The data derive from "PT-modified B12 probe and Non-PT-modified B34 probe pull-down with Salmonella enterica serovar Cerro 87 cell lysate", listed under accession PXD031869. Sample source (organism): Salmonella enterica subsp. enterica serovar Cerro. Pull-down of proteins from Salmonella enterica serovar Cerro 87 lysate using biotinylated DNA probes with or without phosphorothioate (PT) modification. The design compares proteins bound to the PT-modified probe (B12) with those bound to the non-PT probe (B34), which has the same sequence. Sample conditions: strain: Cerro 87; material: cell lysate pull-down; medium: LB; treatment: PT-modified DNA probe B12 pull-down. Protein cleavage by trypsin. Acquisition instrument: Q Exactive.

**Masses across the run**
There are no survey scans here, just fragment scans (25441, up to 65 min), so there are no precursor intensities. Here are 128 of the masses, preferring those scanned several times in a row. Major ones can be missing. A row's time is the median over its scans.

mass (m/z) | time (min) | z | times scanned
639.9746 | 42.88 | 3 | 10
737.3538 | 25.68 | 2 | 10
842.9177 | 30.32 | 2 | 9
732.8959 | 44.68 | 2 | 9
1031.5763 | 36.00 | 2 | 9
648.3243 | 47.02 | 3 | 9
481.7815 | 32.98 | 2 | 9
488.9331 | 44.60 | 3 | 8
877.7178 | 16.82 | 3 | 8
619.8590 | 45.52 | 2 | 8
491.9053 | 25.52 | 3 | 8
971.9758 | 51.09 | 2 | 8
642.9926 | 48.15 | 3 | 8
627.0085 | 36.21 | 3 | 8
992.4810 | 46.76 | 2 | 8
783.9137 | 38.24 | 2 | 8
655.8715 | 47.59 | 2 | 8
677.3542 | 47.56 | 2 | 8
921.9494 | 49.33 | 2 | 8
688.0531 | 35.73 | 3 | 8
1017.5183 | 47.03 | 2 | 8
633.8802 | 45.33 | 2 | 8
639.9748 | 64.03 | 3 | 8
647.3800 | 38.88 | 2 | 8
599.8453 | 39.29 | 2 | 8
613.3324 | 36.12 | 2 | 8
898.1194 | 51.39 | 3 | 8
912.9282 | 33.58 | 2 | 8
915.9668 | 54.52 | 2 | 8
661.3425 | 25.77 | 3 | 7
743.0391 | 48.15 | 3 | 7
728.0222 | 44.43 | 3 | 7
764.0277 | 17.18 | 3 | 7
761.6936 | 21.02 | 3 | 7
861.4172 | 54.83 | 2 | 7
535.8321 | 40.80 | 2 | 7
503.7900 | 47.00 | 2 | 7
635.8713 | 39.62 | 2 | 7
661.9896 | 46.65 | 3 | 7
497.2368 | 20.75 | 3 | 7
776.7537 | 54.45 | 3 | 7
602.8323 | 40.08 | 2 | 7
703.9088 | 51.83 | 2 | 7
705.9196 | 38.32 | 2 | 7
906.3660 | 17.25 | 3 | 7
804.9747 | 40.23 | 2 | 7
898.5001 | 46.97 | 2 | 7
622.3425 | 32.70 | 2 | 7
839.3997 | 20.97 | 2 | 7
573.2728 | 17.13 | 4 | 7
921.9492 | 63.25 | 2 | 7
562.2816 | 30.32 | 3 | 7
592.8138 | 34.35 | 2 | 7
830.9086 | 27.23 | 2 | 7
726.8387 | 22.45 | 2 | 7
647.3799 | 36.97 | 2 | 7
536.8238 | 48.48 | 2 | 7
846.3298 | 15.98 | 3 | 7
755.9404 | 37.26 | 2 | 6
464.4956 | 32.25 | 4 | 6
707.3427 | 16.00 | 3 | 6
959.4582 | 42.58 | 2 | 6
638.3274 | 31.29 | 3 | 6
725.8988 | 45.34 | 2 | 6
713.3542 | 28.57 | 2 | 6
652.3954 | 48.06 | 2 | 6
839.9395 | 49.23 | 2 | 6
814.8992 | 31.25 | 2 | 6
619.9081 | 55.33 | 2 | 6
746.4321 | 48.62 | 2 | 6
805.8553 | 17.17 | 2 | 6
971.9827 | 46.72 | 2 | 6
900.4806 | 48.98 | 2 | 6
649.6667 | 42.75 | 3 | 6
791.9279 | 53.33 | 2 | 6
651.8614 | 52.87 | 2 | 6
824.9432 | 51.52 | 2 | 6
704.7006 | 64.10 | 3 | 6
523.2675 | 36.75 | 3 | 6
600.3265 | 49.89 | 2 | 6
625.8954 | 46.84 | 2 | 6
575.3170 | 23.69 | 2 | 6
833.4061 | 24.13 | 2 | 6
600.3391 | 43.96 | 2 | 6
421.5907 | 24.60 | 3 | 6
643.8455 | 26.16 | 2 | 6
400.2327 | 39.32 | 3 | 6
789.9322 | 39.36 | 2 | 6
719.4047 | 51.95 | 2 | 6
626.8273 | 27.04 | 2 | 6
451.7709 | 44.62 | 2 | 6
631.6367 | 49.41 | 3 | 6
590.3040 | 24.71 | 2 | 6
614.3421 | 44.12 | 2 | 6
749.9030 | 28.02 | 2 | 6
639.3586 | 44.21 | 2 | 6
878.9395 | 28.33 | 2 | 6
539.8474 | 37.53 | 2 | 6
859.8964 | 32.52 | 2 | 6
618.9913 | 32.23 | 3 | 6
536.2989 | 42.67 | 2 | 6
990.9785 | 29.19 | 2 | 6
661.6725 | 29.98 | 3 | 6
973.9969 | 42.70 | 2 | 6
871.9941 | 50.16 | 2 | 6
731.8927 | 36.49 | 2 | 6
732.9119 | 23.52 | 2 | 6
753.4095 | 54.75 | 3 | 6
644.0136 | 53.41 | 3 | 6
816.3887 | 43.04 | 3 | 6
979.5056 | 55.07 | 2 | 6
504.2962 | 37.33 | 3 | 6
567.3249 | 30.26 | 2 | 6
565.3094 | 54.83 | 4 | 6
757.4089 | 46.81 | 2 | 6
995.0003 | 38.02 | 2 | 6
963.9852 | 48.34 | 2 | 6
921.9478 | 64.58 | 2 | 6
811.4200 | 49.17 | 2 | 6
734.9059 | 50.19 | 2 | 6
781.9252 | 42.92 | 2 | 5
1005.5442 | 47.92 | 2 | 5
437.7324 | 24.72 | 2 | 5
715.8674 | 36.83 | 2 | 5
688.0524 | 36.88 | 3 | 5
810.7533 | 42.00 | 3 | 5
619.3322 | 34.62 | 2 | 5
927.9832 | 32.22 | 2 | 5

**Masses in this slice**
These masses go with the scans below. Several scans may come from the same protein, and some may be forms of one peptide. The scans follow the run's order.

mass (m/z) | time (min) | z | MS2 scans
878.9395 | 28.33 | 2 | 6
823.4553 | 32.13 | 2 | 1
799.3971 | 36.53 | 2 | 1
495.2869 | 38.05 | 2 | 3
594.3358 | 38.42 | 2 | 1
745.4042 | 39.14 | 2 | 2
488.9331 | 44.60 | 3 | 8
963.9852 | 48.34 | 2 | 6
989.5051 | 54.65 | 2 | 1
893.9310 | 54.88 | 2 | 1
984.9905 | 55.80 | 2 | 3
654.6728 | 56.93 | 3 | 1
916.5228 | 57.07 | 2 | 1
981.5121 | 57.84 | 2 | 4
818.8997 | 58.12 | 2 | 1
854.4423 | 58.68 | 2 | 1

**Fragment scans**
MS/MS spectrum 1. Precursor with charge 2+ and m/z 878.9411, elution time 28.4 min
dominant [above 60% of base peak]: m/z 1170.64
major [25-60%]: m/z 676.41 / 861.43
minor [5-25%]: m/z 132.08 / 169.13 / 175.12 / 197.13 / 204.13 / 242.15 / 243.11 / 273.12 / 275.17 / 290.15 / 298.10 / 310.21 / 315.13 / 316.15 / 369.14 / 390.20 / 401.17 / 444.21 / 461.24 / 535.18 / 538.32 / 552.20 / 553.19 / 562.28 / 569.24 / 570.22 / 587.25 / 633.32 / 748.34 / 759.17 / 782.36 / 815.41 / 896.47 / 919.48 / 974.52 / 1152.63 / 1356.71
Best hit: ASNQGEPVILDATADAGK - confident, 99%
From: Septum site-determining protein MinD (minD, A0A2T9Q3Q1)
Annotated peaks: 204.13: y2, 275.17: y3, 390.20: y4, 461.24: y5, 562.28: y6, 633.32: y7, 748.34: y8, 861.43: y9, 974.52: y10, 1170.64: y12, 1356.71: y14, 273.12: b3, 401.17: b4, 587.25: b6, 444.21: y5-17, 1152.63: y12-18, 569.24: b6-18, 570.22: b6-17, 169.13: int PV-28, 197.13: int PV, 243.11: int NQ, 310.21: int PVI, 315.13: int QGE, 538.32: int PVILD

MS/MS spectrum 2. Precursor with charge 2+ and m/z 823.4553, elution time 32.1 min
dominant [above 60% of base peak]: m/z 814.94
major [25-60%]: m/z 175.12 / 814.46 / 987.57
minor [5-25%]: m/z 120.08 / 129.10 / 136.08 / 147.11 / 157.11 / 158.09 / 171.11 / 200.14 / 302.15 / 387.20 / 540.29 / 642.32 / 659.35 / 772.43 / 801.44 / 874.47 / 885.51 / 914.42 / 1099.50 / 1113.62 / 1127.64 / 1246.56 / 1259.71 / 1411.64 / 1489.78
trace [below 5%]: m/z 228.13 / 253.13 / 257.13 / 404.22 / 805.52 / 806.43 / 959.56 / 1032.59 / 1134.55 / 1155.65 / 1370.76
Best hit: RTENLFILPASQTR - confident, 99%
From: Septum site-determining protein MinD (minD, A0A2T9Q3Q1)
Annotated peaks: 175.12: y1, 404.22: y3, 659.35: y6, 772.43: y7, 885.51: y8, 1032.59: y9, 1259.71: y11, 1489.78: y13, 387.20: b3, 874.47: b7, 987.57: b8, 1155.65: b10, 1370.76: b12, 157.11: y1-18, 158.09: y1-17, 642.32: y6-17, 1127.64: y10-18, 959.56: a8, 814.46: parent-18^2, 814.94: parent-17^2, 200.14: int NL-28, 228.13: int NL, 120.08: imm. F

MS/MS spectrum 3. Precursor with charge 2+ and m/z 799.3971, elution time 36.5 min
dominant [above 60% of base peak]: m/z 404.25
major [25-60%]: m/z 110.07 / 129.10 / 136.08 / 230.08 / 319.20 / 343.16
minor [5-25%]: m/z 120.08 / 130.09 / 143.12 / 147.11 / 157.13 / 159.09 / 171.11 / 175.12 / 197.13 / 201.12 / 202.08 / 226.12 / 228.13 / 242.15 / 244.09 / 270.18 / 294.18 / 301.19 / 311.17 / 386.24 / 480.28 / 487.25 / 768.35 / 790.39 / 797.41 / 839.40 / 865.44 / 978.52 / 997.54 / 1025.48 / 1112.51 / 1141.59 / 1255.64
Best hit: NDLNYLEQQGYLK - confident, 99%
From: DeoR/GlpR transcriptional regulator (A6E75_18455, A0A2T9QB25)
Annotated peaks: 147.11: y1, 480.28: y4, 865.44: y7, 978.52: y8, 1141.59: y9, 1255.64: y10, 230.08: b2, 343.16: b3, 129.10: y1-18, 130.09: y1-17, 202.08: a2, 790.39: parent-18^2, 136.08: imm. Y

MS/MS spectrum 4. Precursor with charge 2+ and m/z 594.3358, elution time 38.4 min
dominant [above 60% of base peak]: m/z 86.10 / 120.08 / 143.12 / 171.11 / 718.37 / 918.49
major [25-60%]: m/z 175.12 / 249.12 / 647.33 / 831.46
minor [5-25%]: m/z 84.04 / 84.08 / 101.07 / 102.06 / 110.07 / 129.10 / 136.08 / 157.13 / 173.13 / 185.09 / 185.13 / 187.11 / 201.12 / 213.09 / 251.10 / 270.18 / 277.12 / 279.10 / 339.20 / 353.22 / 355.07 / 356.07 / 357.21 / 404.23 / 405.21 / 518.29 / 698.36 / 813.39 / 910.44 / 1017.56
Best hit: GIVSIAELTER - confident, 99%
From: DeoR/GlpR transcriptional regulator (A6E75_11160, A0A2T9Q6T6)
Annotated peaks: 175.12: y1, 405.21: y3, 518.29: y4, 647.33: y5, 718.37: y6, 831.46: y7, 918.49: y8, 1017.56: y9, 171.11: b2, 270.18: b3, 357.21: b4, 339.20: b4-18, 143.12: a2, 157.13: int IA-28, 173.13: int SI-28, 185.13: int IA, 187.11: int VS, 201.12: int SI, 84.04: imm. E-18, 86.10: imm. L/I, 102.06: imm. E

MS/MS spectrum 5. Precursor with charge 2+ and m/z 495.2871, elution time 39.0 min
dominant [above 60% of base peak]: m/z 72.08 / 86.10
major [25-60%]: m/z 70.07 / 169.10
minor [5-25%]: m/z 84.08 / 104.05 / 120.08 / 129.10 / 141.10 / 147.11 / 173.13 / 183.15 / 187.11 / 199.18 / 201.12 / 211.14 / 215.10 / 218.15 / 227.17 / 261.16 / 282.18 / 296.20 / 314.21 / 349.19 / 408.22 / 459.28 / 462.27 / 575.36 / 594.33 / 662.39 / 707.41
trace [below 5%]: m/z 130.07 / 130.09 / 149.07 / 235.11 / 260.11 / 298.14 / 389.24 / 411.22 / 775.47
Best hit: VDISLLMAK - confident, 99%
From: DeoR/GlpR transcriptional regulator (A6E75_11160, A0A2T9Q6T6)
Annotated peaks: 147.11: y1, 218.15: y2, 349.19: y3, 462.27: y4, 575.36: y5, 662.39: y6, 775.47: y7, 215.10: b2, 129.10: y1-18, 130.09: y1-17, 201.12: y2-17, 187.11: a2, 199.18: int LL-28, 227.17: int LL, 296.20: int ISL-18, 314.21: int ISL, 72.08: imm. V, 84.08: imm. K-17, 86.10: imm. L/I, 104.05: imm. M
Likely interfering peptide: APLLSVFGGK/2 at m/z 494.79, with 169.10: b2, 261.16: y3, 282.18: b3, 408.22: y4, 594.33: y6, 707.41: y7

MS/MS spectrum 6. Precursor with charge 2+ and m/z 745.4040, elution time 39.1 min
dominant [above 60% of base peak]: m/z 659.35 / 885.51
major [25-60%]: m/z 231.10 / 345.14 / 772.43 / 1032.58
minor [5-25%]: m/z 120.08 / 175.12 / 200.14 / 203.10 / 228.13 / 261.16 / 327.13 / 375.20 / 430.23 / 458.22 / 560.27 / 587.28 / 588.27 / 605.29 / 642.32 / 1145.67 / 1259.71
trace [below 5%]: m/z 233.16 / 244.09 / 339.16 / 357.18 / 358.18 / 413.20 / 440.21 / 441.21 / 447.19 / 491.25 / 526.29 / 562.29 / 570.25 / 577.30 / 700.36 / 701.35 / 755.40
Against scan 2, the neutral mass is about 156.10 Da lighter. Recurring here: scan 2's y1, y6, y7, y8, y9 and y11. Moved by the same mass: that scan's b3 to 231.10 (b2 here).
Best hit: TENLFILPASQTR - confident, 99%
From: Septum site-determining protein MinD (minD, A0A2T9Q3Q1)
Annotated peaks: 175.12: y1, 491.25: y4, 562.29: y5, 659.35: y6, 772.43: y7, 885.51: y8, 1032.58: y9, 1145.67: y10, 1259.71: y11, 231.10: b2, 345.14: b3, 458.22: b4, 605.29: b5, 642.32: y6-17, 755.40: y7-17, 327.13: b3-18, 440.21: b4-18, 587.28: b5-18, 588.27: b5-17, 700.36: b6-18, 701.35: b6-17, 203.10: a2, 430.23: a4, 577.30: a5, 200.14: int NL-28, 228.13: int NL, 233.16: int LF-28, 244.09: int EN, 261.16: int LF, 339.16: int ENL-18, 357.18: int ENL, 375.20: int NLF, 120.08: imm. F

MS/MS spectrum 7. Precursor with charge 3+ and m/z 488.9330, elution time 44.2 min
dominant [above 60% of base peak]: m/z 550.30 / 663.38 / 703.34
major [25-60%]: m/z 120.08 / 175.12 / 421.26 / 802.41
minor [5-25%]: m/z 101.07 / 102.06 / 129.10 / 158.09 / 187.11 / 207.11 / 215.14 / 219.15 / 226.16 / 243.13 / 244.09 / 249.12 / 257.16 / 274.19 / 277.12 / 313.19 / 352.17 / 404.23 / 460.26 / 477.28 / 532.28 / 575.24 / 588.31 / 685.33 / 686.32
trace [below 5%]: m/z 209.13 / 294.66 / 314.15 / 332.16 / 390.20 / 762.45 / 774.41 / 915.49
Best hit: KPSFQDVLEFVR - confident, 99%
From: Pole-localizer protein TmaR (tmaR, P67605)
Annotated peaks: 175.12: y1, 274.19: y2, 421.26: y3, 550.30: y4, 663.38: y5, 762.45: y6, 226.16: b2, 313.19: b3, 460.26: b4, 588.31: b5, 294.66: b5^2, 703.34: b6, 352.17: b6^2, 802.41: b7, 915.49: b8, 158.09: y1-17, 257.16: y2-17, 404.23: y3-17, 532.28: y4-18, 209.13: b2-17, 685.33: b6-18, 686.32: b6-17, 774.41: a7, 215.14: int LE-28, 243.13: int LE, 244.09: int QD, 249.12: int EF-28, 277.12: int EF, 314.15: int PSF-18, 332.16: int PSF, 390.20: int LEF, 575.24: int PSFQD, 101.07: imm. Q, 102.06: imm. E, 120.08: imm. F

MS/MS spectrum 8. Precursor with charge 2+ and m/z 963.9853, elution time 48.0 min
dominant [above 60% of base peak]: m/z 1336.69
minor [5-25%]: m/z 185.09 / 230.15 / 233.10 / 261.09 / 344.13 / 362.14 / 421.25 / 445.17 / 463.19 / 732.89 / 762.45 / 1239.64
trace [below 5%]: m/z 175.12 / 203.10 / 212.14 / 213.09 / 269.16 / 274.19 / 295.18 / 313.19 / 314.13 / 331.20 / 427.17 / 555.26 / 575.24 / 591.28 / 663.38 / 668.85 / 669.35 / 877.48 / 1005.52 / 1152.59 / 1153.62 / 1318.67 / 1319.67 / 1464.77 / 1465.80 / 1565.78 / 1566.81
Compared with scan 7, the neutral mass is about 462.18 Da heavier. Recurring here: that scan's y1, y2, y3, y5 and y6.
Best hit: METTKPSFQDVLEFVR - confident, 99%
From: Pole-localizer protein TmaR (tmaR, P67605)
Annotated peaks: 175.12: y1, 274.19: y2, 421.25: y3, 663.38: y5, 762.45: y6, 877.48: y7, 1005.52: y8, 1152.59: y9, 1239.64: y10, 1336.69: y11, 668.85: y11^2, 1464.77: y12, 732.89: y12^2, 261.09: b2, 362.14: b3, 463.19: b4, 591.28: b5, 1318.67: y11-18, 1319.67: y11-17, 344.13: b3-18, 445.17: b4-18, 233.10: a2, 185.09: int PS, 203.10: int TT, 212.14: int TK-18, 230.15: int TK, 295.18: int KPS-18, 313.19: int KPS, 331.20: int TTK, 575.24: int PSFQD, 669.35: y11^2 M+1

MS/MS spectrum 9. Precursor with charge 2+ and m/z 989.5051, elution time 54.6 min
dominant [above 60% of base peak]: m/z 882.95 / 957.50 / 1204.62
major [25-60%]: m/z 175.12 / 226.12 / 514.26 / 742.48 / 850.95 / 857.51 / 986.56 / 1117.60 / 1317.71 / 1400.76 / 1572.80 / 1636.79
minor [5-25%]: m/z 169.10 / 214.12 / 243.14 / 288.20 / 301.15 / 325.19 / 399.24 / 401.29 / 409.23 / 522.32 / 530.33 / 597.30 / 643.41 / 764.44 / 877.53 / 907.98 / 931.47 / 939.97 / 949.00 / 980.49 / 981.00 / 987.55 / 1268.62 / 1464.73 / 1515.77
Best hit: VNKGDM[Oxidation]LSMEDVLEILR - confident, 99%
From: Septum site-determining protein MinD (minD, A0A2T9Q3Q1)
Annotated peaks: 175.12: y1, 288.20: y2, 401.29: y3, 530.33: y4, 643.41: y5, 742.48: y6, 857.51: y7, 986.56: y8, 1117.60: y9, 1204.62: y10, 1317.71: y11, 1636.79: y14, 882.95: y15^2, 939.97: y16^2, 214.12: b2, 399.24: b4, 514.26: b5, 1400.76: y12-64, 1515.77: y13-64, 1572.80: y14-64, 850.95: y15-64^2, 325.19: b3-17, 597.30: b6-64, 957.50: parent-64^2, 980.49: parent-18^2, 981.00: parent-17^2, 243.14: int NK, 301.15: int KGD

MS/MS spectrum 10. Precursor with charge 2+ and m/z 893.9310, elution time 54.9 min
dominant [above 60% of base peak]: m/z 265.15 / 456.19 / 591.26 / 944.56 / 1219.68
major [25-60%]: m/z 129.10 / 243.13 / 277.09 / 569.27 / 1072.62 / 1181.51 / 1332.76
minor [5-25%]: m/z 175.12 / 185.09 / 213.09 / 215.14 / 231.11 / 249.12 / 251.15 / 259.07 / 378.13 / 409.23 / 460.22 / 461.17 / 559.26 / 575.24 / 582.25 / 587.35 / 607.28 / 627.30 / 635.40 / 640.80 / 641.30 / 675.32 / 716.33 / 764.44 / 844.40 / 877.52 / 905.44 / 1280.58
Best hit: M[Oxidation]ETTKPSFQDVLEFV - fairly confident, 85% / none of these - doubtful, 15%
From: Pole-localizer protein TmaR (tmaR, P67605)
Annotated peaks: 265.15: y2, 277.09: b2, 378.13: b3, 607.28: b5, 1181.51: b10, 591.26: b10^2, 1280.58: b11, 640.80: b11^2, 213.09: b2-64, 259.07: b2-18, 461.17: b4-18, 582.25: b10-18^2, 575.24: int PSFQD, 641.30: b11^2 M+1

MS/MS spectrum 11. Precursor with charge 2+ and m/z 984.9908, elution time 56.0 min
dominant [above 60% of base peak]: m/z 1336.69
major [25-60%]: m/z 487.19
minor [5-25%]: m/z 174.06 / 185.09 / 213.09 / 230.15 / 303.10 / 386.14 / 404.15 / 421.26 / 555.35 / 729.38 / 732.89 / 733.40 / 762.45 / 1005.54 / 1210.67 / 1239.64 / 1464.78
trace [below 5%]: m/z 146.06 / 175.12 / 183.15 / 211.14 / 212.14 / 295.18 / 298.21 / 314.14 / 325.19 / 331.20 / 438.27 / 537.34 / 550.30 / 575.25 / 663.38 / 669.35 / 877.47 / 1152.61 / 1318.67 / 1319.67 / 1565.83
Relative to scan 8, the neutral mass is about 42.01 Da heavier. Shared peaks include scan 8's y6, y7, y8, y9, y10, y11, y12 and y12^2. Moved by the same mass: scan 8's b2 to 303.10, b3 to 404.15.
Best hit: [Acetyl]-METTKPSFQDVLEFVR - confident, 99%
From: Pole-localizer protein TmaR (tmaR, P67605)
Annotated peaks: 175.12: y1, 421.26: y3, 550.30: y4, 663.38: y5, 762.45: y6, 877.47: y7, 1005.54: y8, 1152.61: y9, 1239.64: y10, 1336.69: y11, 1464.78: y12, 732.89: y12^2, 1565.83: y13, 174.06: b1, 303.10: b2, 404.15: b3, 1318.67: y11-18, 1319.67: y11-17, 386.14: b3-18, 487.19: b4-18, 146.06: a1, 185.09: int PS, 212.14: int TK-18, 230.15: int TK, 331.20: int TTK, 575.25: int PSFQD

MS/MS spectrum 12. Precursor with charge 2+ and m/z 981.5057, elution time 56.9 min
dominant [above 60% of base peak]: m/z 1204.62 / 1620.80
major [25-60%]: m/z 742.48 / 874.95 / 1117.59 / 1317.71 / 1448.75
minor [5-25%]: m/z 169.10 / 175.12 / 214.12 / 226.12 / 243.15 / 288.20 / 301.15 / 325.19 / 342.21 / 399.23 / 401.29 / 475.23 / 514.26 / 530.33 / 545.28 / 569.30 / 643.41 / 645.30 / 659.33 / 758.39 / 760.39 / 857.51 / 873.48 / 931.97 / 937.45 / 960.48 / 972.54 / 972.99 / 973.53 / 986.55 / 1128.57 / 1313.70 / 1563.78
Compared with scan 9, this peptide measures about 16.00 Da lighter. The peaks in common include that scan's y4, y5, y6, y7, y8, y9, y10 and y11. Moved by the same mass, divided by the ion's charge: that scan's y14 to 1620.80, y15^2 to 874.95, y16^2 to 931.97.
Best hit: VNKGDMLSMEDVLEILR - confident, 99%
From: Septum site-determining protein MinD (minD, A0A2T9Q3Q1)
Annotated peaks: 175.12: y1, 288.20: y2, 401.29: y3, 530.33: y4, 643.41: y5, 742.48: y6, 857.51: y7, 986.55: y8, 1117.59: y9, 1204.62: y10, 1317.71: y11, 1448.75: y12, 1563.78: y13, 1620.80: y14, 874.95: y15^2, 931.97: y16^2, 214.12: b2, 342.21: b3, 399.23: b4, 514.26: b5, 645.30: b6, 758.39: b7, 325.19: b3-17, 972.99: parent-17^2, 243.15: int NK, 301.15: int KGD

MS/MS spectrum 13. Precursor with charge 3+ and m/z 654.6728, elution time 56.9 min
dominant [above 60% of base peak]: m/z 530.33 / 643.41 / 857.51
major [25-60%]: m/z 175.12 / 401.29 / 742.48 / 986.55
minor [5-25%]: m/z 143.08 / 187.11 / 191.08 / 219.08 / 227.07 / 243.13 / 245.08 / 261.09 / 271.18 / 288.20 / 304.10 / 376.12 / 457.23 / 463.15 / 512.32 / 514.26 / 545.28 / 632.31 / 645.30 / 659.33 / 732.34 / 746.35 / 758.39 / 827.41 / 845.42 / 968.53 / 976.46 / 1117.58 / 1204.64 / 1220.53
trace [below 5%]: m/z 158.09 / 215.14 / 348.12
The same neutral mass as scan 12, at another charge and at about the same time. Shared peaks include scan 12's y2, y3, y4, y5, y6, y7, y8 and y9.
Best hit: VNKGDMLSMEDVLEILR - confident, 99%
From: Septum site-determining protein MinD (minD, A0A2T9Q3Q1)
Annotated peaks: 175.12: y1, 288.20: y2, 401.29: y3, 530.33: y4, 643.41: y5, 742.48: y6, 857.51: y7, 986.55: y8, 1117.58: y9, 514.26: b5, 645.30: b6, 758.39: b7, 845.42: b8, 976.46: b9, 1220.53: b11, 158.09: y1-17, 271.18: y2-17, 512.32: y4-18, 827.41: b8-18, 191.08: int SM-28, 215.14: int LE-28, 219.08: int SM, 227.07: int ED-18, 243.13: int LE, 245.08: int ED, 261.09: int ME, 304.10: int GDM, 348.12: int SME, 376.12: int MED, 457.23: int EDVL, 463.15: int SMED

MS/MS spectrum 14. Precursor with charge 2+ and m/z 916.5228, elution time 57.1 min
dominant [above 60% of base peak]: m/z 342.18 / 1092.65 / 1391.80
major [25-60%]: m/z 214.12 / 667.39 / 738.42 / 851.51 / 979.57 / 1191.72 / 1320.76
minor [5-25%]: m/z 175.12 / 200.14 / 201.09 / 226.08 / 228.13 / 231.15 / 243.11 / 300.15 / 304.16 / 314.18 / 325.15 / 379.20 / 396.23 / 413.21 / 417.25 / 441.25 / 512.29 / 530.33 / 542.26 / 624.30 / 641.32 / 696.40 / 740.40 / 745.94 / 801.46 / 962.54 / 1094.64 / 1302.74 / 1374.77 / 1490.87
Best hit: VNQVAEVLQLAHLLER - confident, 99%
From: Maltose/maltodextrin import ATP-binding protein MalK (malK, P19566)
Annotated peaks: 175.12: y1, 304.16: y2, 417.25: y3, 530.33: y4, 667.39: y5, 738.42: y6, 851.51: y7, 979.57: y8, 1092.65: y9, 1191.72: y10, 1320.76: y11, 1391.80: y12, 696.40: y12^2, 1490.87: y13, 745.94: y13^2, 214.12: b2, 342.18: b3, 441.25: b4, 512.29: b5, 641.32: b6, 740.40: b7, 962.54: y8-17, 1302.74: y11-18, 1374.77: y12-17, 801.46: y14-17^2, 325.15: b3-17, 624.30: b6-17, 314.18: a3, 200.14: int QV-28, 201.09: int AE, 228.13: int QV, 243.11: int NQ, 300.15: int VAE

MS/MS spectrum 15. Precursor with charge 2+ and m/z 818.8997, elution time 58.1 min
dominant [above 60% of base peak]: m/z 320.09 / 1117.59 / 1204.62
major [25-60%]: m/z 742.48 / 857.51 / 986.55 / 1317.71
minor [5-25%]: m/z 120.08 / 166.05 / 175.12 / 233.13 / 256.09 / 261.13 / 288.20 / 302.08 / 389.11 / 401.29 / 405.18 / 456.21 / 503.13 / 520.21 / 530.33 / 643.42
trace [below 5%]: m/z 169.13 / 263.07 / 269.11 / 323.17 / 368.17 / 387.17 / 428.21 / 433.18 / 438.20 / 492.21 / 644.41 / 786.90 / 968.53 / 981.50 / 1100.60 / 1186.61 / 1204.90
Compared with scan 9, this peptide measures about 341.21 Da lighter. Shared peaks include scan 9's y4, y5, y6, y7, y8, y9, y10 and y11.
Best hit: GDM[Oxidation]LSMEDVLEILR - confident, 99%
From: Septum site-determining protein MinD (minD, A0A2T9Q3Q1)
Annotated peaks: 175.12: y1, 288.20: y2, 401.29: y3, 530.33: y4, 643.42: y5, 742.48: y6, 857.51: y7, 986.55: y8, 1117.59: y9, 1204.62: y10, 1317.71: y11, 320.09: b3, 433.18: b4, 520.21: b5, 968.53: y8-18, 1186.61: y10-18, 256.09: b3-64, 302.08: b3-18, 456.21: b5-64, 405.18: a4, 492.21: a5, 786.90: parent-64^2, 233.13: int M[Oxidation]L-28, 261.13: int M[Oxidation]L, 263.07: int DM[Oxidation]

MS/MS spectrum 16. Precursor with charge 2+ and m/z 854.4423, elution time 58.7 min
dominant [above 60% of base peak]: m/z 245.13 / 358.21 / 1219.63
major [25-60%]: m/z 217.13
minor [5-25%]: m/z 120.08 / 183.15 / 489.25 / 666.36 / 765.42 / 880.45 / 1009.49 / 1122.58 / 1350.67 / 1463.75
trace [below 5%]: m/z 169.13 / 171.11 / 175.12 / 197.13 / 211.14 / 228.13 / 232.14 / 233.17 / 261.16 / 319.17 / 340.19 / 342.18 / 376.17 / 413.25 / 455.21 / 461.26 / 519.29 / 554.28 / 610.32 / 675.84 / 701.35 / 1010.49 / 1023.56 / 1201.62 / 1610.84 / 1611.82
Best hit: MLLTVMKTSPSAESGR - tentative, 40% / none of these - tentative, 60%
From: Uncharacterized protein (A6E75_20375, A0A3V3RJI1), if the peptide is right
Annotated peaks: 175.12: y1, 232.14: y2, 319.17: y3, 1350.67: y13, 675.84: y13^2, 1463.75: y14, 245.13: b2, 358.21: b3, 217.13: a2

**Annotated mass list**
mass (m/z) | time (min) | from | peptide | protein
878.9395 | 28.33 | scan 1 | ASNQGEPVILDATADAGK | minD
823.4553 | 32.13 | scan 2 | RTENLFILPASQTR | minD
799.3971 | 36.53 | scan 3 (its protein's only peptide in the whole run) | NDLNYLEQQGYLK | DeoR/GlpR transcriptional regulator (A0A2T9QB25) (rests on one peptide)
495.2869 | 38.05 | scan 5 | VDISLLMAK | DeoR/GlpR transcriptional regulator (A0A2T9Q6T6)
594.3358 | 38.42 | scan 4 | GIVSIAELTER | DeoR/GlpR transcriptional regulator (A0A2T9Q6T6)
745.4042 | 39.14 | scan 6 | TENLFILPASQTR | minD
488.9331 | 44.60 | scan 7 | KPSFQDVLEFVR | tmaR
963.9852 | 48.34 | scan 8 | METTKPSFQDVLEFVR | tmaR
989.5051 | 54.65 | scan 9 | VNKGDM[Oxidation]LSMEDVLEILR | minD
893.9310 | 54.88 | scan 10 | M[Oxidation]ETTKPSFQDVLEFV | tmaR
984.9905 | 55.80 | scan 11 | [Acetyl]-METTKPSFQDVLEFVR | tmaR
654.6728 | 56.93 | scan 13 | VNKGDMLSMEDVLEILR | minD
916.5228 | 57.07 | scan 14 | VNQVAEVLQLAHLLER | malK
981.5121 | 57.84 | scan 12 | VNKGDMLSMEDVLEILR | minD
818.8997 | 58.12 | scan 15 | GDM[Oxidation]LSMEDVLEILR | minD
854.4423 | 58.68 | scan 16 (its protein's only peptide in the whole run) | MLLTVMKTSPSAESGR (only a guess) | Uncharacterized protein (A0A3V3RJI1), if the peptide is right (rests on one peptide)

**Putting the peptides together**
- Scans 1, 2, 6, 9, 12, 13 and 15: 5 peptides of Septum site-determining protein MinD (minD, A0A2T9Q3Q1). These scans cover residues 79-92, 188-204 and 220-237 of its 270 residues.
- Scans 4 and 5: 2 peptides of DeoR/GlpR transcriptional regulator (A6E75_11160, A0A2T9Q6T6). These scans cover residues 18-28 and 245-253 of its 254 residues.
- Scans 7, 8, 10 and 11: 3 peptides of Pole-localizer protein TmaR (tmaR, P67605). These scans cover residues 1-16 of its 111 residues.